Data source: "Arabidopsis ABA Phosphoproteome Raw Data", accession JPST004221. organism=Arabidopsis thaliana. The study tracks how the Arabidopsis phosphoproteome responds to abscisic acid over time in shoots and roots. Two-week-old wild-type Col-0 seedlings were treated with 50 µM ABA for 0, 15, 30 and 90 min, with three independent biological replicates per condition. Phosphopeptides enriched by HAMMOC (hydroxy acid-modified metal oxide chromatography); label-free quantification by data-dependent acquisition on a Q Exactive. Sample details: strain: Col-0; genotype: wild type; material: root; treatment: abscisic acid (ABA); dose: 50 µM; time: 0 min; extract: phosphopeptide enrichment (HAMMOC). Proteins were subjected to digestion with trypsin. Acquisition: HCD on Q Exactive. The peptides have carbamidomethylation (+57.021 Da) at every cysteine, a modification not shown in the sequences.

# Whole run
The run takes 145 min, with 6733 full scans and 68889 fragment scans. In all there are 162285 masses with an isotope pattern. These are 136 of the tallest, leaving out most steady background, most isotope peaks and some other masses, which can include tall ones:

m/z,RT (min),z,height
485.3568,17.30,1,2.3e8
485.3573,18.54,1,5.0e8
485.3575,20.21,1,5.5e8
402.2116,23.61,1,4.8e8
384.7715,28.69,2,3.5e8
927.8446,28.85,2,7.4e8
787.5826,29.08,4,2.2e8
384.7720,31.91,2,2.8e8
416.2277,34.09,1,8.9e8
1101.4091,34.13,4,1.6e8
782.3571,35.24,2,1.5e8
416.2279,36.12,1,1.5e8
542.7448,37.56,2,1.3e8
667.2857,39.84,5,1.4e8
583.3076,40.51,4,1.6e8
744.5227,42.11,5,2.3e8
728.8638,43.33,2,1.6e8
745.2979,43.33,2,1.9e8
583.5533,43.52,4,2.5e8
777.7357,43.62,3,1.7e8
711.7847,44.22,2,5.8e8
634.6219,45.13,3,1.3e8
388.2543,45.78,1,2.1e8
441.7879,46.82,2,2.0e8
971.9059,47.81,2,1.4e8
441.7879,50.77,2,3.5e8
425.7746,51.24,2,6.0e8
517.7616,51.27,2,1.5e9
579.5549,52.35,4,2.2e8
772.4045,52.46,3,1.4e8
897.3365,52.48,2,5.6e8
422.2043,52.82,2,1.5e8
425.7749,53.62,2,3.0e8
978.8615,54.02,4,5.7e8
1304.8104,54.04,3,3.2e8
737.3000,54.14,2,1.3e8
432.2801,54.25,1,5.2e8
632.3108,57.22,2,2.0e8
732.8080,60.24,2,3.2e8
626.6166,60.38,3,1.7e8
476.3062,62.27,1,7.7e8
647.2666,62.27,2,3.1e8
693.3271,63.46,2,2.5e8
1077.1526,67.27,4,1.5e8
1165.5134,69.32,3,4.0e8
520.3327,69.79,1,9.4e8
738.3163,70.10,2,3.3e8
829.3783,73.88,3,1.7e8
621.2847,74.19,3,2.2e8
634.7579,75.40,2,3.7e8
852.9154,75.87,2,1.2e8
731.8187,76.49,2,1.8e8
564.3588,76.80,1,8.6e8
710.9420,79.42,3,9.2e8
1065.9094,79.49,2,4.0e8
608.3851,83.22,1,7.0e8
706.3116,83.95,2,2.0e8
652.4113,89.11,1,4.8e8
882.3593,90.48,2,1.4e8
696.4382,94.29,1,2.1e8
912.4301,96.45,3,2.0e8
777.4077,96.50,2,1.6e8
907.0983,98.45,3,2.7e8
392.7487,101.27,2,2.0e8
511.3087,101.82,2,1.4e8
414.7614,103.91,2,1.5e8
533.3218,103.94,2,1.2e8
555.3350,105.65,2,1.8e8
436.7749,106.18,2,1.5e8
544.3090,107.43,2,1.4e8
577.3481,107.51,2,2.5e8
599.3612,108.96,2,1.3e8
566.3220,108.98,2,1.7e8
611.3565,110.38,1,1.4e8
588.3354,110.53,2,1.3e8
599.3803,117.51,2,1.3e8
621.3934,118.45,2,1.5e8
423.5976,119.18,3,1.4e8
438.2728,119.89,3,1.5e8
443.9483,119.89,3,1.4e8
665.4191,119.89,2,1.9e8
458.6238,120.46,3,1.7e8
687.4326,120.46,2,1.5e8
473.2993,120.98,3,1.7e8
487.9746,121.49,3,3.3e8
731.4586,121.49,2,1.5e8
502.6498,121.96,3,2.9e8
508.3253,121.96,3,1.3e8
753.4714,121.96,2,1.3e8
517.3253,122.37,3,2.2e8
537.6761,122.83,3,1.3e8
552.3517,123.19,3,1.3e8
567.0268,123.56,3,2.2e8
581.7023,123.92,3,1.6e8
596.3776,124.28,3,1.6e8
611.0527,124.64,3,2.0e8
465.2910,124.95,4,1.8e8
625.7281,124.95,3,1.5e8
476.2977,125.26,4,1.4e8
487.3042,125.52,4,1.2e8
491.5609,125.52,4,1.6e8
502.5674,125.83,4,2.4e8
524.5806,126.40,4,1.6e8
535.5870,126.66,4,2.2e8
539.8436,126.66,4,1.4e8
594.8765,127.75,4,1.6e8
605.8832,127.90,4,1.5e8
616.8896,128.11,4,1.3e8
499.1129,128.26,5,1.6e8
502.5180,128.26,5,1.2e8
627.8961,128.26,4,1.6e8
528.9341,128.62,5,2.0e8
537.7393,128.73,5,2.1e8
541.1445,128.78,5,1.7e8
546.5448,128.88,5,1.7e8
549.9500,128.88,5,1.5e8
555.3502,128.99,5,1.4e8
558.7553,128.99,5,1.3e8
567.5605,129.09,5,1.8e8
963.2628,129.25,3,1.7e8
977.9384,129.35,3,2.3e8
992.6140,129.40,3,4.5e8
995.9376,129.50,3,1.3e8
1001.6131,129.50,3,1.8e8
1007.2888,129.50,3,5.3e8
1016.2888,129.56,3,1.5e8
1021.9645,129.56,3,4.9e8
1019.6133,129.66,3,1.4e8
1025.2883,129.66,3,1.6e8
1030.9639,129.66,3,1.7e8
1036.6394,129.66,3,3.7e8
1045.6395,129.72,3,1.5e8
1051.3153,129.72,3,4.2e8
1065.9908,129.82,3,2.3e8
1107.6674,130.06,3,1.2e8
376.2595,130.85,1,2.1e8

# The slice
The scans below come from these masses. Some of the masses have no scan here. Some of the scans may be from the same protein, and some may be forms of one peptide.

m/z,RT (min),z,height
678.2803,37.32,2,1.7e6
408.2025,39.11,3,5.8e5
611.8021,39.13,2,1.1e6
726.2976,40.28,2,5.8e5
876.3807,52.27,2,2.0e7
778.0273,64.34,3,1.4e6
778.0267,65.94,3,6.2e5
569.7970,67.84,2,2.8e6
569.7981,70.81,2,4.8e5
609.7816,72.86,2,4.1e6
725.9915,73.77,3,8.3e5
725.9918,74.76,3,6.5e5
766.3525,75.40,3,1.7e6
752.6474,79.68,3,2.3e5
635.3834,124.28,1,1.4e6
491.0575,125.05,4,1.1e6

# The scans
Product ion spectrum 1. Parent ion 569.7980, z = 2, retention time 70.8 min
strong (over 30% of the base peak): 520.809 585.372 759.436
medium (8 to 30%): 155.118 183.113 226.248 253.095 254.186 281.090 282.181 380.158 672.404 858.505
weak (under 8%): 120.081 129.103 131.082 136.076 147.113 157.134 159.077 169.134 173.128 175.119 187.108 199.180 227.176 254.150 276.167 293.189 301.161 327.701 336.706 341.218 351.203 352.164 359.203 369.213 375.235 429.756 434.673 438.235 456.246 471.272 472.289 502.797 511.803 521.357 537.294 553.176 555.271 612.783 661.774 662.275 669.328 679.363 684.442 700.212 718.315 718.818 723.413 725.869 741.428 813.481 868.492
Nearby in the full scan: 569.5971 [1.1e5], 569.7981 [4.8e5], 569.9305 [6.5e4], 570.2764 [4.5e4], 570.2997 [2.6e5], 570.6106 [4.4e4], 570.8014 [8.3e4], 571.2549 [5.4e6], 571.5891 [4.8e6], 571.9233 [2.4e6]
Top hit: S[Phospho]LVSSPLVTR 0.99
Source protein: Uncharacterized protein (AXX17_At4g16310, A0A178UZF5)
Peak annotations:
175.119 → y1+
183.113 → b2-H3PO4+
187.108 → internal VS
253.095 → a2+
276.167 → y2+
281.090 → b2+
282.181 → b3-H3PO4+
293.189 → y5++
327.701 → y6-H2O++
336.706 → y6++
352.164 → a3+
369.213 → b4-H3PO4+
375.235 → y3+
380.158 → b3+
429.756 → y8++
456.246 → b5-H3PO4+
520.809 → p-H3PO4++
585.372 → y5+
672.404 → y6+
741.428 → y7-H2O+
759.436 → y7+
858.505 → y8+

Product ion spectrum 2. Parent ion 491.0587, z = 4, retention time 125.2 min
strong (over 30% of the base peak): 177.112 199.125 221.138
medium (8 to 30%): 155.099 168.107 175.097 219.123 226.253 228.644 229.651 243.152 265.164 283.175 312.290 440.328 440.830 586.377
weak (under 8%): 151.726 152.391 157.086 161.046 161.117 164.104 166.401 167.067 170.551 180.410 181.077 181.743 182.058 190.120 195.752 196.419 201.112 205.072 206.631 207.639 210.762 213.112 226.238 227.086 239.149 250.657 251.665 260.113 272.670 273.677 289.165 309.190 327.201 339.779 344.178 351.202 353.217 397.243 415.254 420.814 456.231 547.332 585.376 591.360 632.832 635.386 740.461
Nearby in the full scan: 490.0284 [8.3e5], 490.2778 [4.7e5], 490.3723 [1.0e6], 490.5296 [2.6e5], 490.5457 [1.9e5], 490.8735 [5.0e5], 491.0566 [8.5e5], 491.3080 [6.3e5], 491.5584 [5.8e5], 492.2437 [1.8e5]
Top hit: none found

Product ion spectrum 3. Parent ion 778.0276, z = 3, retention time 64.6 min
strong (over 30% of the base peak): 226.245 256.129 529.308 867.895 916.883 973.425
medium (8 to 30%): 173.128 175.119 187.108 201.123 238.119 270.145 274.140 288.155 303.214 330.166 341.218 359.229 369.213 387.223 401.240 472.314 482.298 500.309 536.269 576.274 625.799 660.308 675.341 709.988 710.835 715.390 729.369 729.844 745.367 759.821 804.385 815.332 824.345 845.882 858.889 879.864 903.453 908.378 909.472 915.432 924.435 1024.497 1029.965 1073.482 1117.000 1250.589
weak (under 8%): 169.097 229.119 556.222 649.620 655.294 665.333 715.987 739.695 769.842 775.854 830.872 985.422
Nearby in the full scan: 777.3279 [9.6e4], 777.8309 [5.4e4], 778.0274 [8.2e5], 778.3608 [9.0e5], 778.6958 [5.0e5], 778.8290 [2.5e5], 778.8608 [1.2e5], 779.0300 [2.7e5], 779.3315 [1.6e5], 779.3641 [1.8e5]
Top hit: VSSILGQETS[Phospho]PEDGHWPEKR 0.98
Source protein: Uncharacterized protein (AXX17_At4g16310, A0A178UZF5)
Peak annotations:
169.097 → b2-H2O+
173.128 → internal SI-CO
175.119 → y1+
187.108 → b2+
201.123 → internal SI
256.129 → b3-H2O+
270.145 → internal SSI-H2O
274.140 → b3+
288.155 → internal SSI
303.214 → y2+
359.229 → a4+
369.213 → b4-H2O+
387.223 → b4+
401.240 → internal SSIL
472.314 → a5+
482.298 → b5-H2O+
500.309 → b5+
529.308 → y4+
625.799 → y10++
660.308 → y11-H3PO4++
710.835 → y12-H3PO4++
715.390 → y5+
715.987 → y18+++
745.367 → p-H3PO4+++
759.821 → y12++
815.332 → y13-H2O++
824.345 → y13++
867.895 → y15-H3PO4++
879.864 → y14-NH3++
908.378 → y15-NH3++
909.472 → y7+
916.883 → y15++
924.435 → y16-H3PO4++
973.425 → y16++
1024.497 → y8+
1029.965 → y17++
1073.482 → y18++
1117.000 → y19++
1250.589 → y10+

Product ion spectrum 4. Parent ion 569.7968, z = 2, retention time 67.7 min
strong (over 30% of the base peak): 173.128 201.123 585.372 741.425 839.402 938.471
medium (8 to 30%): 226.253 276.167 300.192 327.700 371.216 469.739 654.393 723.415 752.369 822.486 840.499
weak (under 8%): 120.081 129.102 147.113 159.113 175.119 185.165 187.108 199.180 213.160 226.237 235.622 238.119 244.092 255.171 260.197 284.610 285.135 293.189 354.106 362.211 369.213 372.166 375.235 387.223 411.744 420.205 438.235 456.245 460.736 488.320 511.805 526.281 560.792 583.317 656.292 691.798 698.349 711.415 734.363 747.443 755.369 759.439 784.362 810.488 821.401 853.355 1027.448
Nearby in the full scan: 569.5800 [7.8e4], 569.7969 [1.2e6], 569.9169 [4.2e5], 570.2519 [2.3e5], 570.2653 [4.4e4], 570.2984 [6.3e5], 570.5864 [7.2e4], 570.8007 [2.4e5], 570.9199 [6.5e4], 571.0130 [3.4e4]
Same precursor as scan 1, but 3 min earlier. A modification may sit on another residue here, which would move the fragments between the two sites. Recurring here: that scan's y1+, y2+, y3+, y5+ and y5++.
Top hit: SLVSS[Phospho]PLVTR 0.99
Source protein: Uncharacterized protein (AXX17_At4g16310, A0A178UZF5)
Peak annotations:
159.113 → internal VS-CO
173.128 → a2+
175.119 → y1+
185.165 → internal LV-CO
187.108 → internal VS
201.123 → b2+
213.160 → internal LV
276.167 → y2+
293.189 → y5++
300.192 → b3+
327.700 → y6-H3PO4++
354.106 → internal VSS[Phospho]
369.213 → b4-H2O+
371.216 → y7-H3PO4++
375.235 → y3+
387.223 → b4+
420.205 → y7++
456.245 → b5-H3PO4+
460.736 → y8-H2O++
469.739 → y8++
488.320 → y4+
526.281 → y9++
560.792 → p-H2O++
585.372 → y5+
654.393 → y6-H3PO4+
734.363 → y6-H2O+
741.425 → y7-H3PO4+
752.369 → y6+
839.402 → y7+
840.499 → y8-H3PO4+
938.471 → y8+

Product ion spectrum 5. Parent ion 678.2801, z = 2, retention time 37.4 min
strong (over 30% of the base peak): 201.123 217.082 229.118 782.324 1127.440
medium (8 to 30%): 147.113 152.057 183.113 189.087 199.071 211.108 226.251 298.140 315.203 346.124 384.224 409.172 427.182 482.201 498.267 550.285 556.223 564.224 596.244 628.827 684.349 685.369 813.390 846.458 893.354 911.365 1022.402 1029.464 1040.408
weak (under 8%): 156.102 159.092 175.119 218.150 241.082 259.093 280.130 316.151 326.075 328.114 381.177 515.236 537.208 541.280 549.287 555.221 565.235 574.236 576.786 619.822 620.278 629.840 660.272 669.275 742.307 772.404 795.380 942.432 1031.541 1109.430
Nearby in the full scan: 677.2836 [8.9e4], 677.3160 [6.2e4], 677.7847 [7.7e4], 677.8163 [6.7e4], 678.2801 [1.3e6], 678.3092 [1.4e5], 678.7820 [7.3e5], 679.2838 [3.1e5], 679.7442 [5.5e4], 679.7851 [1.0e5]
Top hit: EVSEEWNS[Phospho]PAK 0.99
Source protein: Uncharacterized protein (AXX17_At4g16310, A0A178UZF5)
Peak annotations:
147.113 → y1+
159.092 → imm(W)
189.087 → internal SE-CO
199.071 → internal SE-H2O
201.123 → a2+
211.108 → b2-H2O+
217.082 → internal SE
218.150 → y2+
229.118 → b2+
241.082 → internal EE-H2O
259.093 → internal EE
298.140 → b3-H2O+
315.203 → y3+
316.151 → b3+
328.114 → internal SEE-H2O
346.124 → internal SEE
384.224 → y4-H3PO4+
427.182 → b4-H2O+
482.201 → y4+
498.267 → y5-H3PO4+
515.236 → y9-H3PO4++
555.221 → y9-H2O++
556.223 → b5-H2O+
564.224 → y9++
574.236 → b5+
596.244 → y5+
669.275 → p-H2O++
684.349 → y6-H3PO4+
742.307 → b6-H2O+
782.324 → y6+
813.390 → y7-H3PO4+
893.354 → y7-H2O+
911.365 → y7+
942.432 → y8-H3PO4+
1022.402 → y8-H2O+
1029.464 → y9-H3PO4+
1040.408 → y8+
1109.430 → y9-H2O+
1127.440 → y9+

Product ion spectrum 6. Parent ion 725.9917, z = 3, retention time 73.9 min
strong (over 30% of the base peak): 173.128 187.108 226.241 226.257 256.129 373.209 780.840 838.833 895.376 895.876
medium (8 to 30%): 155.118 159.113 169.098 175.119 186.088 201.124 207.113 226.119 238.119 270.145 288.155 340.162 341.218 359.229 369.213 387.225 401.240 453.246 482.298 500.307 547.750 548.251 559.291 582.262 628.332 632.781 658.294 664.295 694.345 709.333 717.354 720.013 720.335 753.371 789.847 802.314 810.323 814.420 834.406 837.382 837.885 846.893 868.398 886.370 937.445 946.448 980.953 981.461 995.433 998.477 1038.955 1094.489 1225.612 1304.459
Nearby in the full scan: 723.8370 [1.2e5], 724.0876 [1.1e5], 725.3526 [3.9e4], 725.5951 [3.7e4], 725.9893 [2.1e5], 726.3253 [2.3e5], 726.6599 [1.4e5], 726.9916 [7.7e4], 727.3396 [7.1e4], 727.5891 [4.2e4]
Against scan 3, this peptide measures about 156.11 Da lighter. Recurring here: that scan's b2+, b4+ and b5+. Shifted by that mass: that scan's y4+ to 373.209 (y3+ here), y5+ to 559.291 (y4+ here), y7+ to 753.371 (y6+ here), y8+ to 868.398 (y7+ here), y10+ to 1094.489 (y9+ here).
Top hit: VSSILGQETS[Phospho]PEDGHWPEK 0.99
Source protein: Uncharacterized protein (AXX17_At4g16310, A0A178UZF5)
Peak annotations:
159.113 → a2+
169.098 → b2-H2O+
173.128 → internal SI-CO
186.088 → internal GQ
187.108 → b2+
201.124 → internal SI
256.129 → b3-H2O+
270.145 → internal SSI-H2O
288.155 → internal SSI
340.162 → y5-NH3++
359.229 → a4+
369.213 → b4-H2O+
373.209 → y3+
387.225 → b4+
401.240 → internal SSIL
482.298 → b5-H2O+
500.307 → b5+
547.750 → y9++
548.251 → y9++ iso1
559.291 → y4+
582.262 → y10-H3PO4++
632.781 → y11-H3PO4++
753.371 → y6+
789.847 → y14-H3PO4++
810.323 → y13++
814.420 → b8+
838.833 → y14++
868.398 → y7+
886.370 → y15-H2O++
895.376 → y15++
895.876 → y15++ iso1
946.448 → y17-H3PO4++
995.433 → y17++
1038.955 → y18++
1094.489 → y9+

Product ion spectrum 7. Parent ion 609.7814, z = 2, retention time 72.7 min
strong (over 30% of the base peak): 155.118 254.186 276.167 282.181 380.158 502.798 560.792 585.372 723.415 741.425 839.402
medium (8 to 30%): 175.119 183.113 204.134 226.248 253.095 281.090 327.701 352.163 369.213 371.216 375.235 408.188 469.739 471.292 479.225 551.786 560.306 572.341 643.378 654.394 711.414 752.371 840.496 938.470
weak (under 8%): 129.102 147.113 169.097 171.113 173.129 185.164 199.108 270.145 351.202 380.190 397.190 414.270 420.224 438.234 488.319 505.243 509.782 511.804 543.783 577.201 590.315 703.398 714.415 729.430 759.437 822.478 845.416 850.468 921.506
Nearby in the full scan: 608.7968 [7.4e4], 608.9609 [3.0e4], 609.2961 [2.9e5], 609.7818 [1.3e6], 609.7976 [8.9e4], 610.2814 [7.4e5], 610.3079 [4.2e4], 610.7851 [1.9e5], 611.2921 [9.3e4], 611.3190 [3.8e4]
Compared with scan 1, the neutral mass is about 79.97 Da heavier. The peaks in common include that scan's b2+, b3+, y1+, y2+, y3+ and y5+. Moved by the same mass, divided by the ion's charge: that scan's y6+ to 752.371, y7+ to 839.402, y8+ to 938.470, y8++ to 469.739.
Top hit: S[Phospho]LVSS[Phospho]PLVTR 0.99
Source protein: Uncharacterized protein (AXX17_At4g16310, A0A178UZF5)
Peak annotations:
175.119 → y1+
183.113 → b2-H3PO4+
253.095 → a2+
276.167 → y2+
281.090 → b2+
282.181 → b3-H3PO4+
327.701 → y6-H3PO4++
352.163 → a3+
369.213 → b4-H3PO4+
371.216 → y7-H3PO4++
375.235 → y3+
380.158 → b3+
469.739 → y8++
471.292 → y4-NH3+
488.319 → y4+
560.792 → p-H3PO4++
585.372 → y5+
654.394 → y6-H3PO4+
741.425 → y7-H3PO4+
752.371 → y6+
839.402 → y7+
840.496 → y8-H3PO4+
845.416 → b8-H3PO4+
938.470 → y8+

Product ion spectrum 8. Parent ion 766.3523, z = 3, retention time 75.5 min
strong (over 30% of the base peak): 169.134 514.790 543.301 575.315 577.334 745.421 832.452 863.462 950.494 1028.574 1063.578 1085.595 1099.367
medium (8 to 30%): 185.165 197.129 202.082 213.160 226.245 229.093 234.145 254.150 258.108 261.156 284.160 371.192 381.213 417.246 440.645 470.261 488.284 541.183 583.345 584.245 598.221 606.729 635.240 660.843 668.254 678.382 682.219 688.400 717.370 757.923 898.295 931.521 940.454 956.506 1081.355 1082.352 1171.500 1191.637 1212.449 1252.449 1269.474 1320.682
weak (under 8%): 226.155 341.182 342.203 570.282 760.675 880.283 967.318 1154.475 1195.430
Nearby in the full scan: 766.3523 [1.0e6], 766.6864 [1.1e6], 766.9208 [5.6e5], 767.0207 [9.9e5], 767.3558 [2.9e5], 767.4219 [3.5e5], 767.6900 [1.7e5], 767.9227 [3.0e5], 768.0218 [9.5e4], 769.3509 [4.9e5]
Top hit: NNTS[Phospho]NASESNLGPVSGLSAGVNK 0.70 / NNT[Phospho]SNASESNLGPVSGLSAGVNK 0.30
Same sequence; the site is what is uncertain.
Source protein: Uncharacterized protein (AXX17_At4g16310, A0A178UZF5)
Peak annotations for the first candidate:
169.134 → internal PV-CO
197.129 → internal PV
202.082 → internal SN
229.093 → b2+
254.150 → internal GPV
261.156 → y2+
284.160 → internal PVS
341.182 → internal GPVS
417.246 → y4+
488.284 → y5+
514.790 → y11++
543.301 → y12++
575.315 → y6+
584.245 → b6-H3PO4+
682.219 → b6+
688.400 → y7+
745.421 → y8+
760.675 → p-NH3+++
832.452 → y9+
880.283 → b8-H2O+
898.295 → b8+
931.521 → y10+
967.318 → b9-H2O+
1028.574 → y11+
1081.355 → b10-H2O+
1082.352 → b10-NH3+
1085.595 → y12+
1099.367 → b10+
1171.500 → b12-H3PO4+
1195.430 → b11-NH3+
1212.449 → b11+
1252.449 → b12-NH3+
1269.474 → b12+
Probable second peptide in the scan: VLEQLSGQTPVFSK [z=2] - b2+ 213.160, y2+ 234.145, b3+ 342.203, y3+ 381.213, b4+ 470.261, y5+ 577.334, b5+ 583.345, y6+ 678.382, y8+ 863.462, y9+ 950.494, b9+ 956.506, y10+ 1063.578, y11+ 1191.637, y12+ 1320.682

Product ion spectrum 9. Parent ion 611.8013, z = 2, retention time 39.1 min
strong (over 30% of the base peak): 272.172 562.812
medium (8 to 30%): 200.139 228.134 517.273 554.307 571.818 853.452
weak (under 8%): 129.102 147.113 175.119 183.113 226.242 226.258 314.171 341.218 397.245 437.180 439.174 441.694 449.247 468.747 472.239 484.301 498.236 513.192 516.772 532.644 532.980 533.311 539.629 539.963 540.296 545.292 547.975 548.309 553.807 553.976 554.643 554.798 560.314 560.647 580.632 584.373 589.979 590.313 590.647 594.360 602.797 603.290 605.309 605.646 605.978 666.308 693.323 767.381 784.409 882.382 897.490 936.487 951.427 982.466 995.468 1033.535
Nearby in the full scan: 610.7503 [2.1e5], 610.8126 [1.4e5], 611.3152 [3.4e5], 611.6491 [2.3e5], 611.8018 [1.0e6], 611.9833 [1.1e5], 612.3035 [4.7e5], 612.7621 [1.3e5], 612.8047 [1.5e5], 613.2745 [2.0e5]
Top hit: NLLSEARS[Phospho]PR 0.99
Source protein: Uncharacterized protein (AXX17_At4g16310, A0A178UZF5)
Peak annotations:
175.119 → y1+
200.139 → a2+
228.134 → b2+
272.172 → y2+
341.218 → b3+
439.174 → y3+
441.694 → y7++
449.247 → y8-H3PO4++
498.236 → y8++
562.812 → p-H3PO4++
602.797 → p-H2O++
603.290 → p-NH3++
666.308 → y5+
784.409 → y7-H3PO4+
853.452 → b8-H3PO4+
882.382 → y7+
897.490 → y8-H3PO4+
951.427 → b8+
995.468 → y8+

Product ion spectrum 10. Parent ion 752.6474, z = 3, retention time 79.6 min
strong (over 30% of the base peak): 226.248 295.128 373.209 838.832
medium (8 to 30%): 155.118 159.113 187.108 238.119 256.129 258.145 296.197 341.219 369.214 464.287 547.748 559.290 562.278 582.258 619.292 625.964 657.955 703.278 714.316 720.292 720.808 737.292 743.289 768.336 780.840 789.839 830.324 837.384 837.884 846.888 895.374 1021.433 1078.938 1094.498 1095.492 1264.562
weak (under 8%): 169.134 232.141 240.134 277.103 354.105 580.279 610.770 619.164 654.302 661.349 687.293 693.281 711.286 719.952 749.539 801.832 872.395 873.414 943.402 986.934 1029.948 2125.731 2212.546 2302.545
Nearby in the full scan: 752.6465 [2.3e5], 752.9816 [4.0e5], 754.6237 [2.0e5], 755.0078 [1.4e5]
Compared with scan 6, this peptide measures about 79.97 Da heavier. The peaks in common include that scan's b2+, y3+, y4+, y9+, y9++, y14++ and y15++. Shifted by that mass, divided by the ion's charge: that scan's b5+ to 580.279, y18++ to 1078.938.
Top hit: VSS[Phospho]ILGQETS[Phospho]PEDGHWPEK 0.80 / VS[Phospho]SILGQETS[Phospho]PEDGHWPEK 0.15
Same sequence; the site is what is uncertain.
Source protein: Uncharacterized protein (AXX17_At4g16310, A0A178UZF5)
Peak annotations for the first candidate:
159.113 → a2+
187.108 → b2+
256.129 → b3-H3PO4+
258.145 → y2-H2O+
354.105 → b3+
369.214 → b4-H3PO4+
373.209 → y3+
547.748 → y9++
559.290 → y4+
580.279 → b5+
582.258 → y10-H3PO4++
619.292 → b6-H2O+
737.292 → y12-H2O++
789.839 → y14-H3PO4++
830.324 → y14-NH3++
838.832 → y14++
895.374 → y15++
943.402 → y16-NH3++
1029.948 → y18-H3PO4++
1078.938 → y18++
1094.498 → y9+
1264.562 → y11-H3PO4+

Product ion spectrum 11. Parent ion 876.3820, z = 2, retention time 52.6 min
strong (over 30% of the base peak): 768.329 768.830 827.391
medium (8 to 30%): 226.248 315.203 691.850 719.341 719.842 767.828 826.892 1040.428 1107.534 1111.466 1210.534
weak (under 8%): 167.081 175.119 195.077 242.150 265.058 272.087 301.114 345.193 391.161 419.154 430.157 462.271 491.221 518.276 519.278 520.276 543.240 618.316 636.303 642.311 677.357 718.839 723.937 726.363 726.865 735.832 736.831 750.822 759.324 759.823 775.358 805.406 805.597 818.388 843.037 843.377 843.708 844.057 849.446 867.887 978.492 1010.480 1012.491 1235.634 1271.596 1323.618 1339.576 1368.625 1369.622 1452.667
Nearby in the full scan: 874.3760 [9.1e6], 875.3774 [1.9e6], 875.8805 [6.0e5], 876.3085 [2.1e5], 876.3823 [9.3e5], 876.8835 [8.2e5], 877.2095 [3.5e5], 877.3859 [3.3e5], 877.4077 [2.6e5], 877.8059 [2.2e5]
Top hit: SDS[Phospho]FKEETATNFPAK 0.75 / S[Phospho]DSFKEETATNFPAK 0.25
Same sequence; the site is what is uncertain.
Source protein: Uncharacterized protein (AXX17_At4g16310, A0A178UZF5)
Peak annotations for the first candidate:
272.087 → b3-H3PO4+
315.203 → y3+
419.154 → b4-H3PO4+
462.271 → y4+
618.316 → y11++
677.357 → y6+
691.850 → y12++
726.363 → y13-H3PO4++
726.865 → y13-H3PO4++ iso1
775.358 → y13++
827.391 → p-H3PO4++
849.446 → y8+
978.492 → y9+
1107.534 → y10+
1235.634 → y11+
1339.576 → b12-H3PO4+

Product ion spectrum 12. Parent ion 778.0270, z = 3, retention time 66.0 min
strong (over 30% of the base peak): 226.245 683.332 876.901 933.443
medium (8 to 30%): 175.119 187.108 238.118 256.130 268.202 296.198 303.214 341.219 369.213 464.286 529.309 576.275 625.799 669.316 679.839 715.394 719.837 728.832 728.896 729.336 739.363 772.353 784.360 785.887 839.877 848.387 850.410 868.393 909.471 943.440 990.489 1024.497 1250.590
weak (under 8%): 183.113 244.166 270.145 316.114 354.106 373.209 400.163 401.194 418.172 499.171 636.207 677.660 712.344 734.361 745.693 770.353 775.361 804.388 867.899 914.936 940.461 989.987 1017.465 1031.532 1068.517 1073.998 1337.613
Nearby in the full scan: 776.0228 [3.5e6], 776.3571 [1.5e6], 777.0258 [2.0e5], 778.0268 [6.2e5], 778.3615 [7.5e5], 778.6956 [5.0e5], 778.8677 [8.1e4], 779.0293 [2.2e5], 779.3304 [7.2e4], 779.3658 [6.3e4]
Same precursor as scan 3. A modification may sit on another residue here, which would move the fragments between the two sites. Shared peaks include scan 3's y1+, y2+, y4+, y5+, y7+, y8+, y10+ and y10++.
Top hit: VSS[Phospho]ILGQETSPEDGHWPEKR 0.90 / VS[Phospho]SILGQETSPEDGHWPEKR 0.05
Same sequence; the site is what is uncertain.
Source protein: Uncharacterized protein (AXX17_At4g16310, A0A178UZF5)
Peak annotations for the first candidate:
175.119 → y1+
187.108 → b2+
256.130 → b3-H3PO4+
303.214 → y2+
354.106 → b3+
369.213 → b4-H3PO4+
529.309 → y4+
625.799 → y10++
669.316 → y11++
715.394 → y5+
719.837 → y12++
772.353 → p-NH3+++
775.361 → y13-H2O++
784.360 → y13++
839.877 → y14-NH3++
848.387 → y14++
867.899 → y15-H2O++
868.393 → y15-NH3++
876.901 → y15++
909.471 → y7+
933.443 → y16++
989.987 → y17++
990.489 → y17++ iso1
1024.497 → y8+
1250.590 → y10+
1337.613 → y11+

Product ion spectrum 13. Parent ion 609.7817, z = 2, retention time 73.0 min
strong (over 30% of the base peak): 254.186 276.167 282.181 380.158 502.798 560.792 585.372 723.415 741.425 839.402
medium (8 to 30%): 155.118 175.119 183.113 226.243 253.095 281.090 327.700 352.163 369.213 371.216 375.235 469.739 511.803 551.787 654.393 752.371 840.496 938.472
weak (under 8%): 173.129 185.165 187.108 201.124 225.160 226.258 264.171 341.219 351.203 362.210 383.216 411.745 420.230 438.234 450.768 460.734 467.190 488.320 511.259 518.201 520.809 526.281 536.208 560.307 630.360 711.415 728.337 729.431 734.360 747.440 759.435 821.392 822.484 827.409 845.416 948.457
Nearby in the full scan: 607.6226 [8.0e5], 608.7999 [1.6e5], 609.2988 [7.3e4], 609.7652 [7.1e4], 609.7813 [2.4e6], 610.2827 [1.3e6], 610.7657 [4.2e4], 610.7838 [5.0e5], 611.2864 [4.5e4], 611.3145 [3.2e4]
The same precursor as scan 7 and at about the same time. The peaks in common include that scan's y2+, y3+, y4+, y5+, y6+, y7+, y8+ and y8++.
Top hit: S[Phospho]LVSS[Phospho]PLVTR 0.99
Source protein: Uncharacterized protein (AXX17_At4g16310, A0A178UZF5)
Peak annotations:
173.129 → internal VT-CO
175.119 → y1+
183.113 → b2-H3PO4+
187.108 → internal VS
201.124 → internal VT
253.095 → a2+
276.167 → y2+
281.090 → b2+
282.181 → b3-H3PO4+
327.700 → y6-H3PO4++
352.163 → a3+
369.213 → b4-H3PO4+
371.216 → y7-H3PO4++
375.235 → y3+
380.158 → b3+
460.734 → y8-H2O++
467.190 → b4+
469.739 → y8++
488.320 → y4+
526.281 → y9++
536.208 → b5-H3PO4+
560.792 → p-H3PO4++
585.372 → y5+
654.393 → y6-H3PO4+
734.360 → y6-H2O+
741.425 → y7-H3PO4+
752.371 → y6+
821.392 → y7-H2O+
839.402 → y7+
840.496 → y8-H3PO4+
845.416 → b8-H3PO4+
938.472 → y8+

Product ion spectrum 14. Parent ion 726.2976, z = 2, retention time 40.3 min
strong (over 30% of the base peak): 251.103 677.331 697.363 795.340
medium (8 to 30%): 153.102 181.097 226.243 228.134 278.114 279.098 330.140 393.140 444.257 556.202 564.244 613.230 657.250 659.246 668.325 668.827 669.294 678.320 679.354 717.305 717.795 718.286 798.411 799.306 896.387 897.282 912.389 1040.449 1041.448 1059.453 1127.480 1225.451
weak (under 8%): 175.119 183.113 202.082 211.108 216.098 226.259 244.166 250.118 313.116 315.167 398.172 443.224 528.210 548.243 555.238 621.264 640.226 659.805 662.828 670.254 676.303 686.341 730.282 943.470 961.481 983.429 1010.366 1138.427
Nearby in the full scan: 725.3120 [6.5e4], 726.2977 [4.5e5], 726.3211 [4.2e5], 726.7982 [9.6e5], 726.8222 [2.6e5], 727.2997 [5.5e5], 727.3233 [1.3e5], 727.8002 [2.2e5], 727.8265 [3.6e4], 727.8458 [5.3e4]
Top hit: DYNYTPSS[Phospho]PTAR 0.85 / DYNYTPS[Phospho]SPTAR 0.10
Same sequence; the site is what is uncertain.
Source protein: Phosphatidate cytidylyltransferase 3 (CDS3, Q1PE48)
Peak annotations for the first candidate:
175.119 → y1+
251.103 → a2+
279.098 → b2+
393.140 → b3+
398.172 → y7++
444.257 → y4+
528.210 → a4+
556.202 → b4+
640.226 → b5-NH3+
657.250 → b5+
697.363 → y7-H3PO4+
795.340 → y7+
798.411 → y8-H3PO4+
896.387 → y8+
961.481 → y9-H3PO4+
1041.448 → y9-H2O+
1059.453 → y9+

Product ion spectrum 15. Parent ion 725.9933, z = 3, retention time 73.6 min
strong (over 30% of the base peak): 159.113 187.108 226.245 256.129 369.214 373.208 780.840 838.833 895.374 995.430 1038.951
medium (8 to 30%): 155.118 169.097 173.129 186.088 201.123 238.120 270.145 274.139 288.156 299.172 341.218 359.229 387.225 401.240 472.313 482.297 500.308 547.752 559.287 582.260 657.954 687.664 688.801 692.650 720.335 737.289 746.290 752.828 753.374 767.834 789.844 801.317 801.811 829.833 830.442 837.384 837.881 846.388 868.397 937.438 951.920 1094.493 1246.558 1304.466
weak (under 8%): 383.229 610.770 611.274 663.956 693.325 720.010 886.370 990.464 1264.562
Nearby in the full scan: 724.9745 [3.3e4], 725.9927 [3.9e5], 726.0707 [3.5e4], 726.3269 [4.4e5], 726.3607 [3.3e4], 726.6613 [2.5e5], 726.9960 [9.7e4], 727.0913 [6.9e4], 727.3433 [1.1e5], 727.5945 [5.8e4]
Same precursor as scan 6 and at about the same time. The peaks in common include scan 6's y6+, y7+, y9+, y9++, y14++, y15++, y17++ and y18++.
Top hit: VSSILGQETS[Phospho]PEDGHWPEK 0.99
Source protein: Uncharacterized protein (AXX17_At4g16310, A0A178UZF5)
Peak annotations:
159.113 → a2+
169.097 → b2-H2O+
173.129 → internal SI-CO
186.088 → internal GQ
187.108 → b2+
201.123 → internal SI
256.129 → b3-H2O+
270.145 → internal SSI-H2O
274.139 → b3+
288.156 → internal SSI
299.172 → internal LGQ
359.229 → a4+
369.214 → b4-H2O+
373.208 → y3+
387.225 → b4+
401.240 → internal SSIL
472.313 → a5+
482.297 → b5-H2O+
500.308 → b5+
547.752 → y9++
559.287 → y4+
582.260 → y10-H3PO4++
663.956 → y17+++
693.325 → p-H3PO4+++
737.289 → y12-H2O++
746.290 → y12++
753.374 → y6+
789.844 → y14-H3PO4++
801.317 → y13-H2O++
801.811 → y13-NH3++
829.833 → y14-H2O++
838.833 → y14++
846.388 → y15-H3PO4++
868.397 → y7+
886.370 → y15-H2O++
895.374 → y15++
951.920 → y16++
995.430 → y17++
1038.951 → y18++
1094.493 → y9+
1264.562 → y11-H3PO4+

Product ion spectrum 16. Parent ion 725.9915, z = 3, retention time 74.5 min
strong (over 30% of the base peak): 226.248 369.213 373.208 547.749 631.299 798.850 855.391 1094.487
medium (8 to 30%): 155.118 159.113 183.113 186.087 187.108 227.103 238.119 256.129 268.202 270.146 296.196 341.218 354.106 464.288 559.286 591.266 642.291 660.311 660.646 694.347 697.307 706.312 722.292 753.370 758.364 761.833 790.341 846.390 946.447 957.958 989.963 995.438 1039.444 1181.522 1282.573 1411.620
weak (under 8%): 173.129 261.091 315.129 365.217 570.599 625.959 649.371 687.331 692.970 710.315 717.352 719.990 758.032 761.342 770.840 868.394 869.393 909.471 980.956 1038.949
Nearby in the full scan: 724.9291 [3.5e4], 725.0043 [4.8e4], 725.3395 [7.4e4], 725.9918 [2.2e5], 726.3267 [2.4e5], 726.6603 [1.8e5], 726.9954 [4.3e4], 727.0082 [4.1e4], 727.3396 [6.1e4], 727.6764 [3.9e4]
The same precursor as scan 6. A modification may sit on another residue here, which would move the fragments between the two sites. The peaks in common include that scan's b2+, y3+, y4+, y6+, y7+, y9+, y9++ and y18++.
Top hit: VSS[Phospho]ILGQETSPEDGHWPEK 0.95
Source protein: Uncharacterized protein (AXX17_At4g16310, A0A178UZF5)
Peak annotations:
159.113 → a2+
186.087 → internal GQ
187.108 → b2+
227.103 → internal PE
256.129 → b3-H3PO4+
315.129 → internal GQE
354.106 → b3+
369.213 → b4-H3PO4+
373.208 → y3+
547.749 → y9++
559.286 → y4+
591.266 → y10++
692.970 → y18+++
697.307 → y12-H2O++
706.312 → y12++
719.990 → p-H2O+++
722.292 → internal PEDGHW
753.370 → y6+
761.342 → y13-H2O++
761.833 → y13-NH3++
790.341 → y14-NH3++
798.850 → y14++
846.390 → y15-H2O++
855.391 → y15++
868.394 → y7+
946.447 → y17-H3PO4++
989.963 → y18-H3PO4++
995.438 → b9+
1038.949 → y18++
1039.444 → y18++ iso1
1094.487 → y9+
1181.522 → y10+
1282.573 → y11+
1411.620 → y12+

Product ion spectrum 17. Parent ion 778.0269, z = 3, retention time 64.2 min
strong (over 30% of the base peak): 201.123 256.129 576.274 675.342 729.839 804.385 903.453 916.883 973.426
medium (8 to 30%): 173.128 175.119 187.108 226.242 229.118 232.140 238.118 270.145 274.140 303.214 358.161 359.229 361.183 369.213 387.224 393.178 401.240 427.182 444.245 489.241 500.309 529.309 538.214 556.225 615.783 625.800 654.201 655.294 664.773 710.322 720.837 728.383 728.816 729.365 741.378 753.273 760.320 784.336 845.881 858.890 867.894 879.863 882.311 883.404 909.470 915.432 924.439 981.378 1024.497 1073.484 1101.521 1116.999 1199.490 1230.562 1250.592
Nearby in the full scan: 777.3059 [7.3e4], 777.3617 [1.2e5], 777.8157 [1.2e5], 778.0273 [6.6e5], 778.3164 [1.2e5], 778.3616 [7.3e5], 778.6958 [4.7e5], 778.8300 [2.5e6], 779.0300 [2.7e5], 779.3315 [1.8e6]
The same precursor as scan 12, but 2 min earlier. A modification may sit on another residue here, which would move the fragments between the two sites. Recurring here: scan 12's b2+, y1+, y2+, y4+, y7+, y8+, y10+ and y10++.
Top hit: VSSILGQETS[Phospho]PEDGHWPEKR 0.85 / VSSILGQET[Phospho]SPEDGHWPEKR 0.15
Same sequence; the site is what is uncertain.
Source protein: Uncharacterized protein (AXX17_At4g16310, A0A178UZF5)
Peak annotations for the first candidate:
175.119 → y1+
187.108 → b2+
256.129 → b3-H2O+
274.140 → b3+
303.214 → y2+
359.229 → a4+
369.213 → b4-H2O+
387.224 → b4+
401.240 → internal SSIL
500.309 → b5+
529.309 → y4+
625.800 → y10++
867.894 → y15-H3PO4++
879.863 → y14-NH3++
909.470 → y7+
916.883 → y15++
924.439 → y16-H3PO4++
973.426 → y16++
1024.497 → y8+
1073.484 → y18++
1116.999 → y19++
1250.592 → y10+

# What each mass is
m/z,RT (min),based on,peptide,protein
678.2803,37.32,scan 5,EVSEEWNS[Phospho]PAK,Uncharacterized protein (A0A178UZF5)
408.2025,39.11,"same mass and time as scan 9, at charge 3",NLLSEARS[Phospho]PR,Uncharacterized protein (A0A178UZF5)
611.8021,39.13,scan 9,NLLSEARS[Phospho]PR,Uncharacterized protein (A0A178UZF5)
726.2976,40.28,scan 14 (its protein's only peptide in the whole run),DYNYTPSS[Phospho]PTAR (site uncertain),CDS3 (rests on one peptide)
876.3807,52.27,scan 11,SDS[Phospho]FKEETATNFPAK (site uncertain),Uncharacterized protein (A0A178UZF5)
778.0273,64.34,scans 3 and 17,VSSILGQETS[Phospho]PEDGHWPEKR,Uncharacterized protein (A0A178UZF5)
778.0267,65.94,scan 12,VSS[Phospho]ILGQETSPEDGHWPEKR (site uncertain),Uncharacterized protein (A0A178UZF5)
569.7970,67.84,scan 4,SLVSS[Phospho]PLVTR,Uncharacterized protein (A0A178UZF5)
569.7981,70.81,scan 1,S[Phospho]LVSSPLVTR,Uncharacterized protein (A0A178UZF5)
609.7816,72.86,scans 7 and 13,S[Phospho]LVSS[Phospho]PLVTR,Uncharacterized protein (A0A178UZF5)
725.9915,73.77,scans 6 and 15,VSSILGQETS[Phospho]PEDGHWPEK,Uncharacterized protein (A0A178UZF5)
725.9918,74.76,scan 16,VSS[Phospho]ILGQETSPEDGHWPEK,Uncharacterized protein (A0A178UZF5)
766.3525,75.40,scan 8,NNTS[Phospho]NASESNLGPVSGLSAGVNK (site uncertain),Uncharacterized protein (A0A178UZF5)
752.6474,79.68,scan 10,VSS[Phospho]ILGQETS[Phospho]PEDGHWPEK (site uncertain),Uncharacterized protein (A0A178UZF5)
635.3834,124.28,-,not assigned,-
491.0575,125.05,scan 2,not assigned,-

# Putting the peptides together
- Scans 1, 3, 4, 5, 6, 7, 8, 9, 10, 11, 12, 13, 15, 16 and 17: 7 peptides of Uncharacterized protein (AXX17_At4g16310, A0A178UZF5). These scans cover residues 119-133, 640-672, 702-711 and 727-757 of its 785 residues.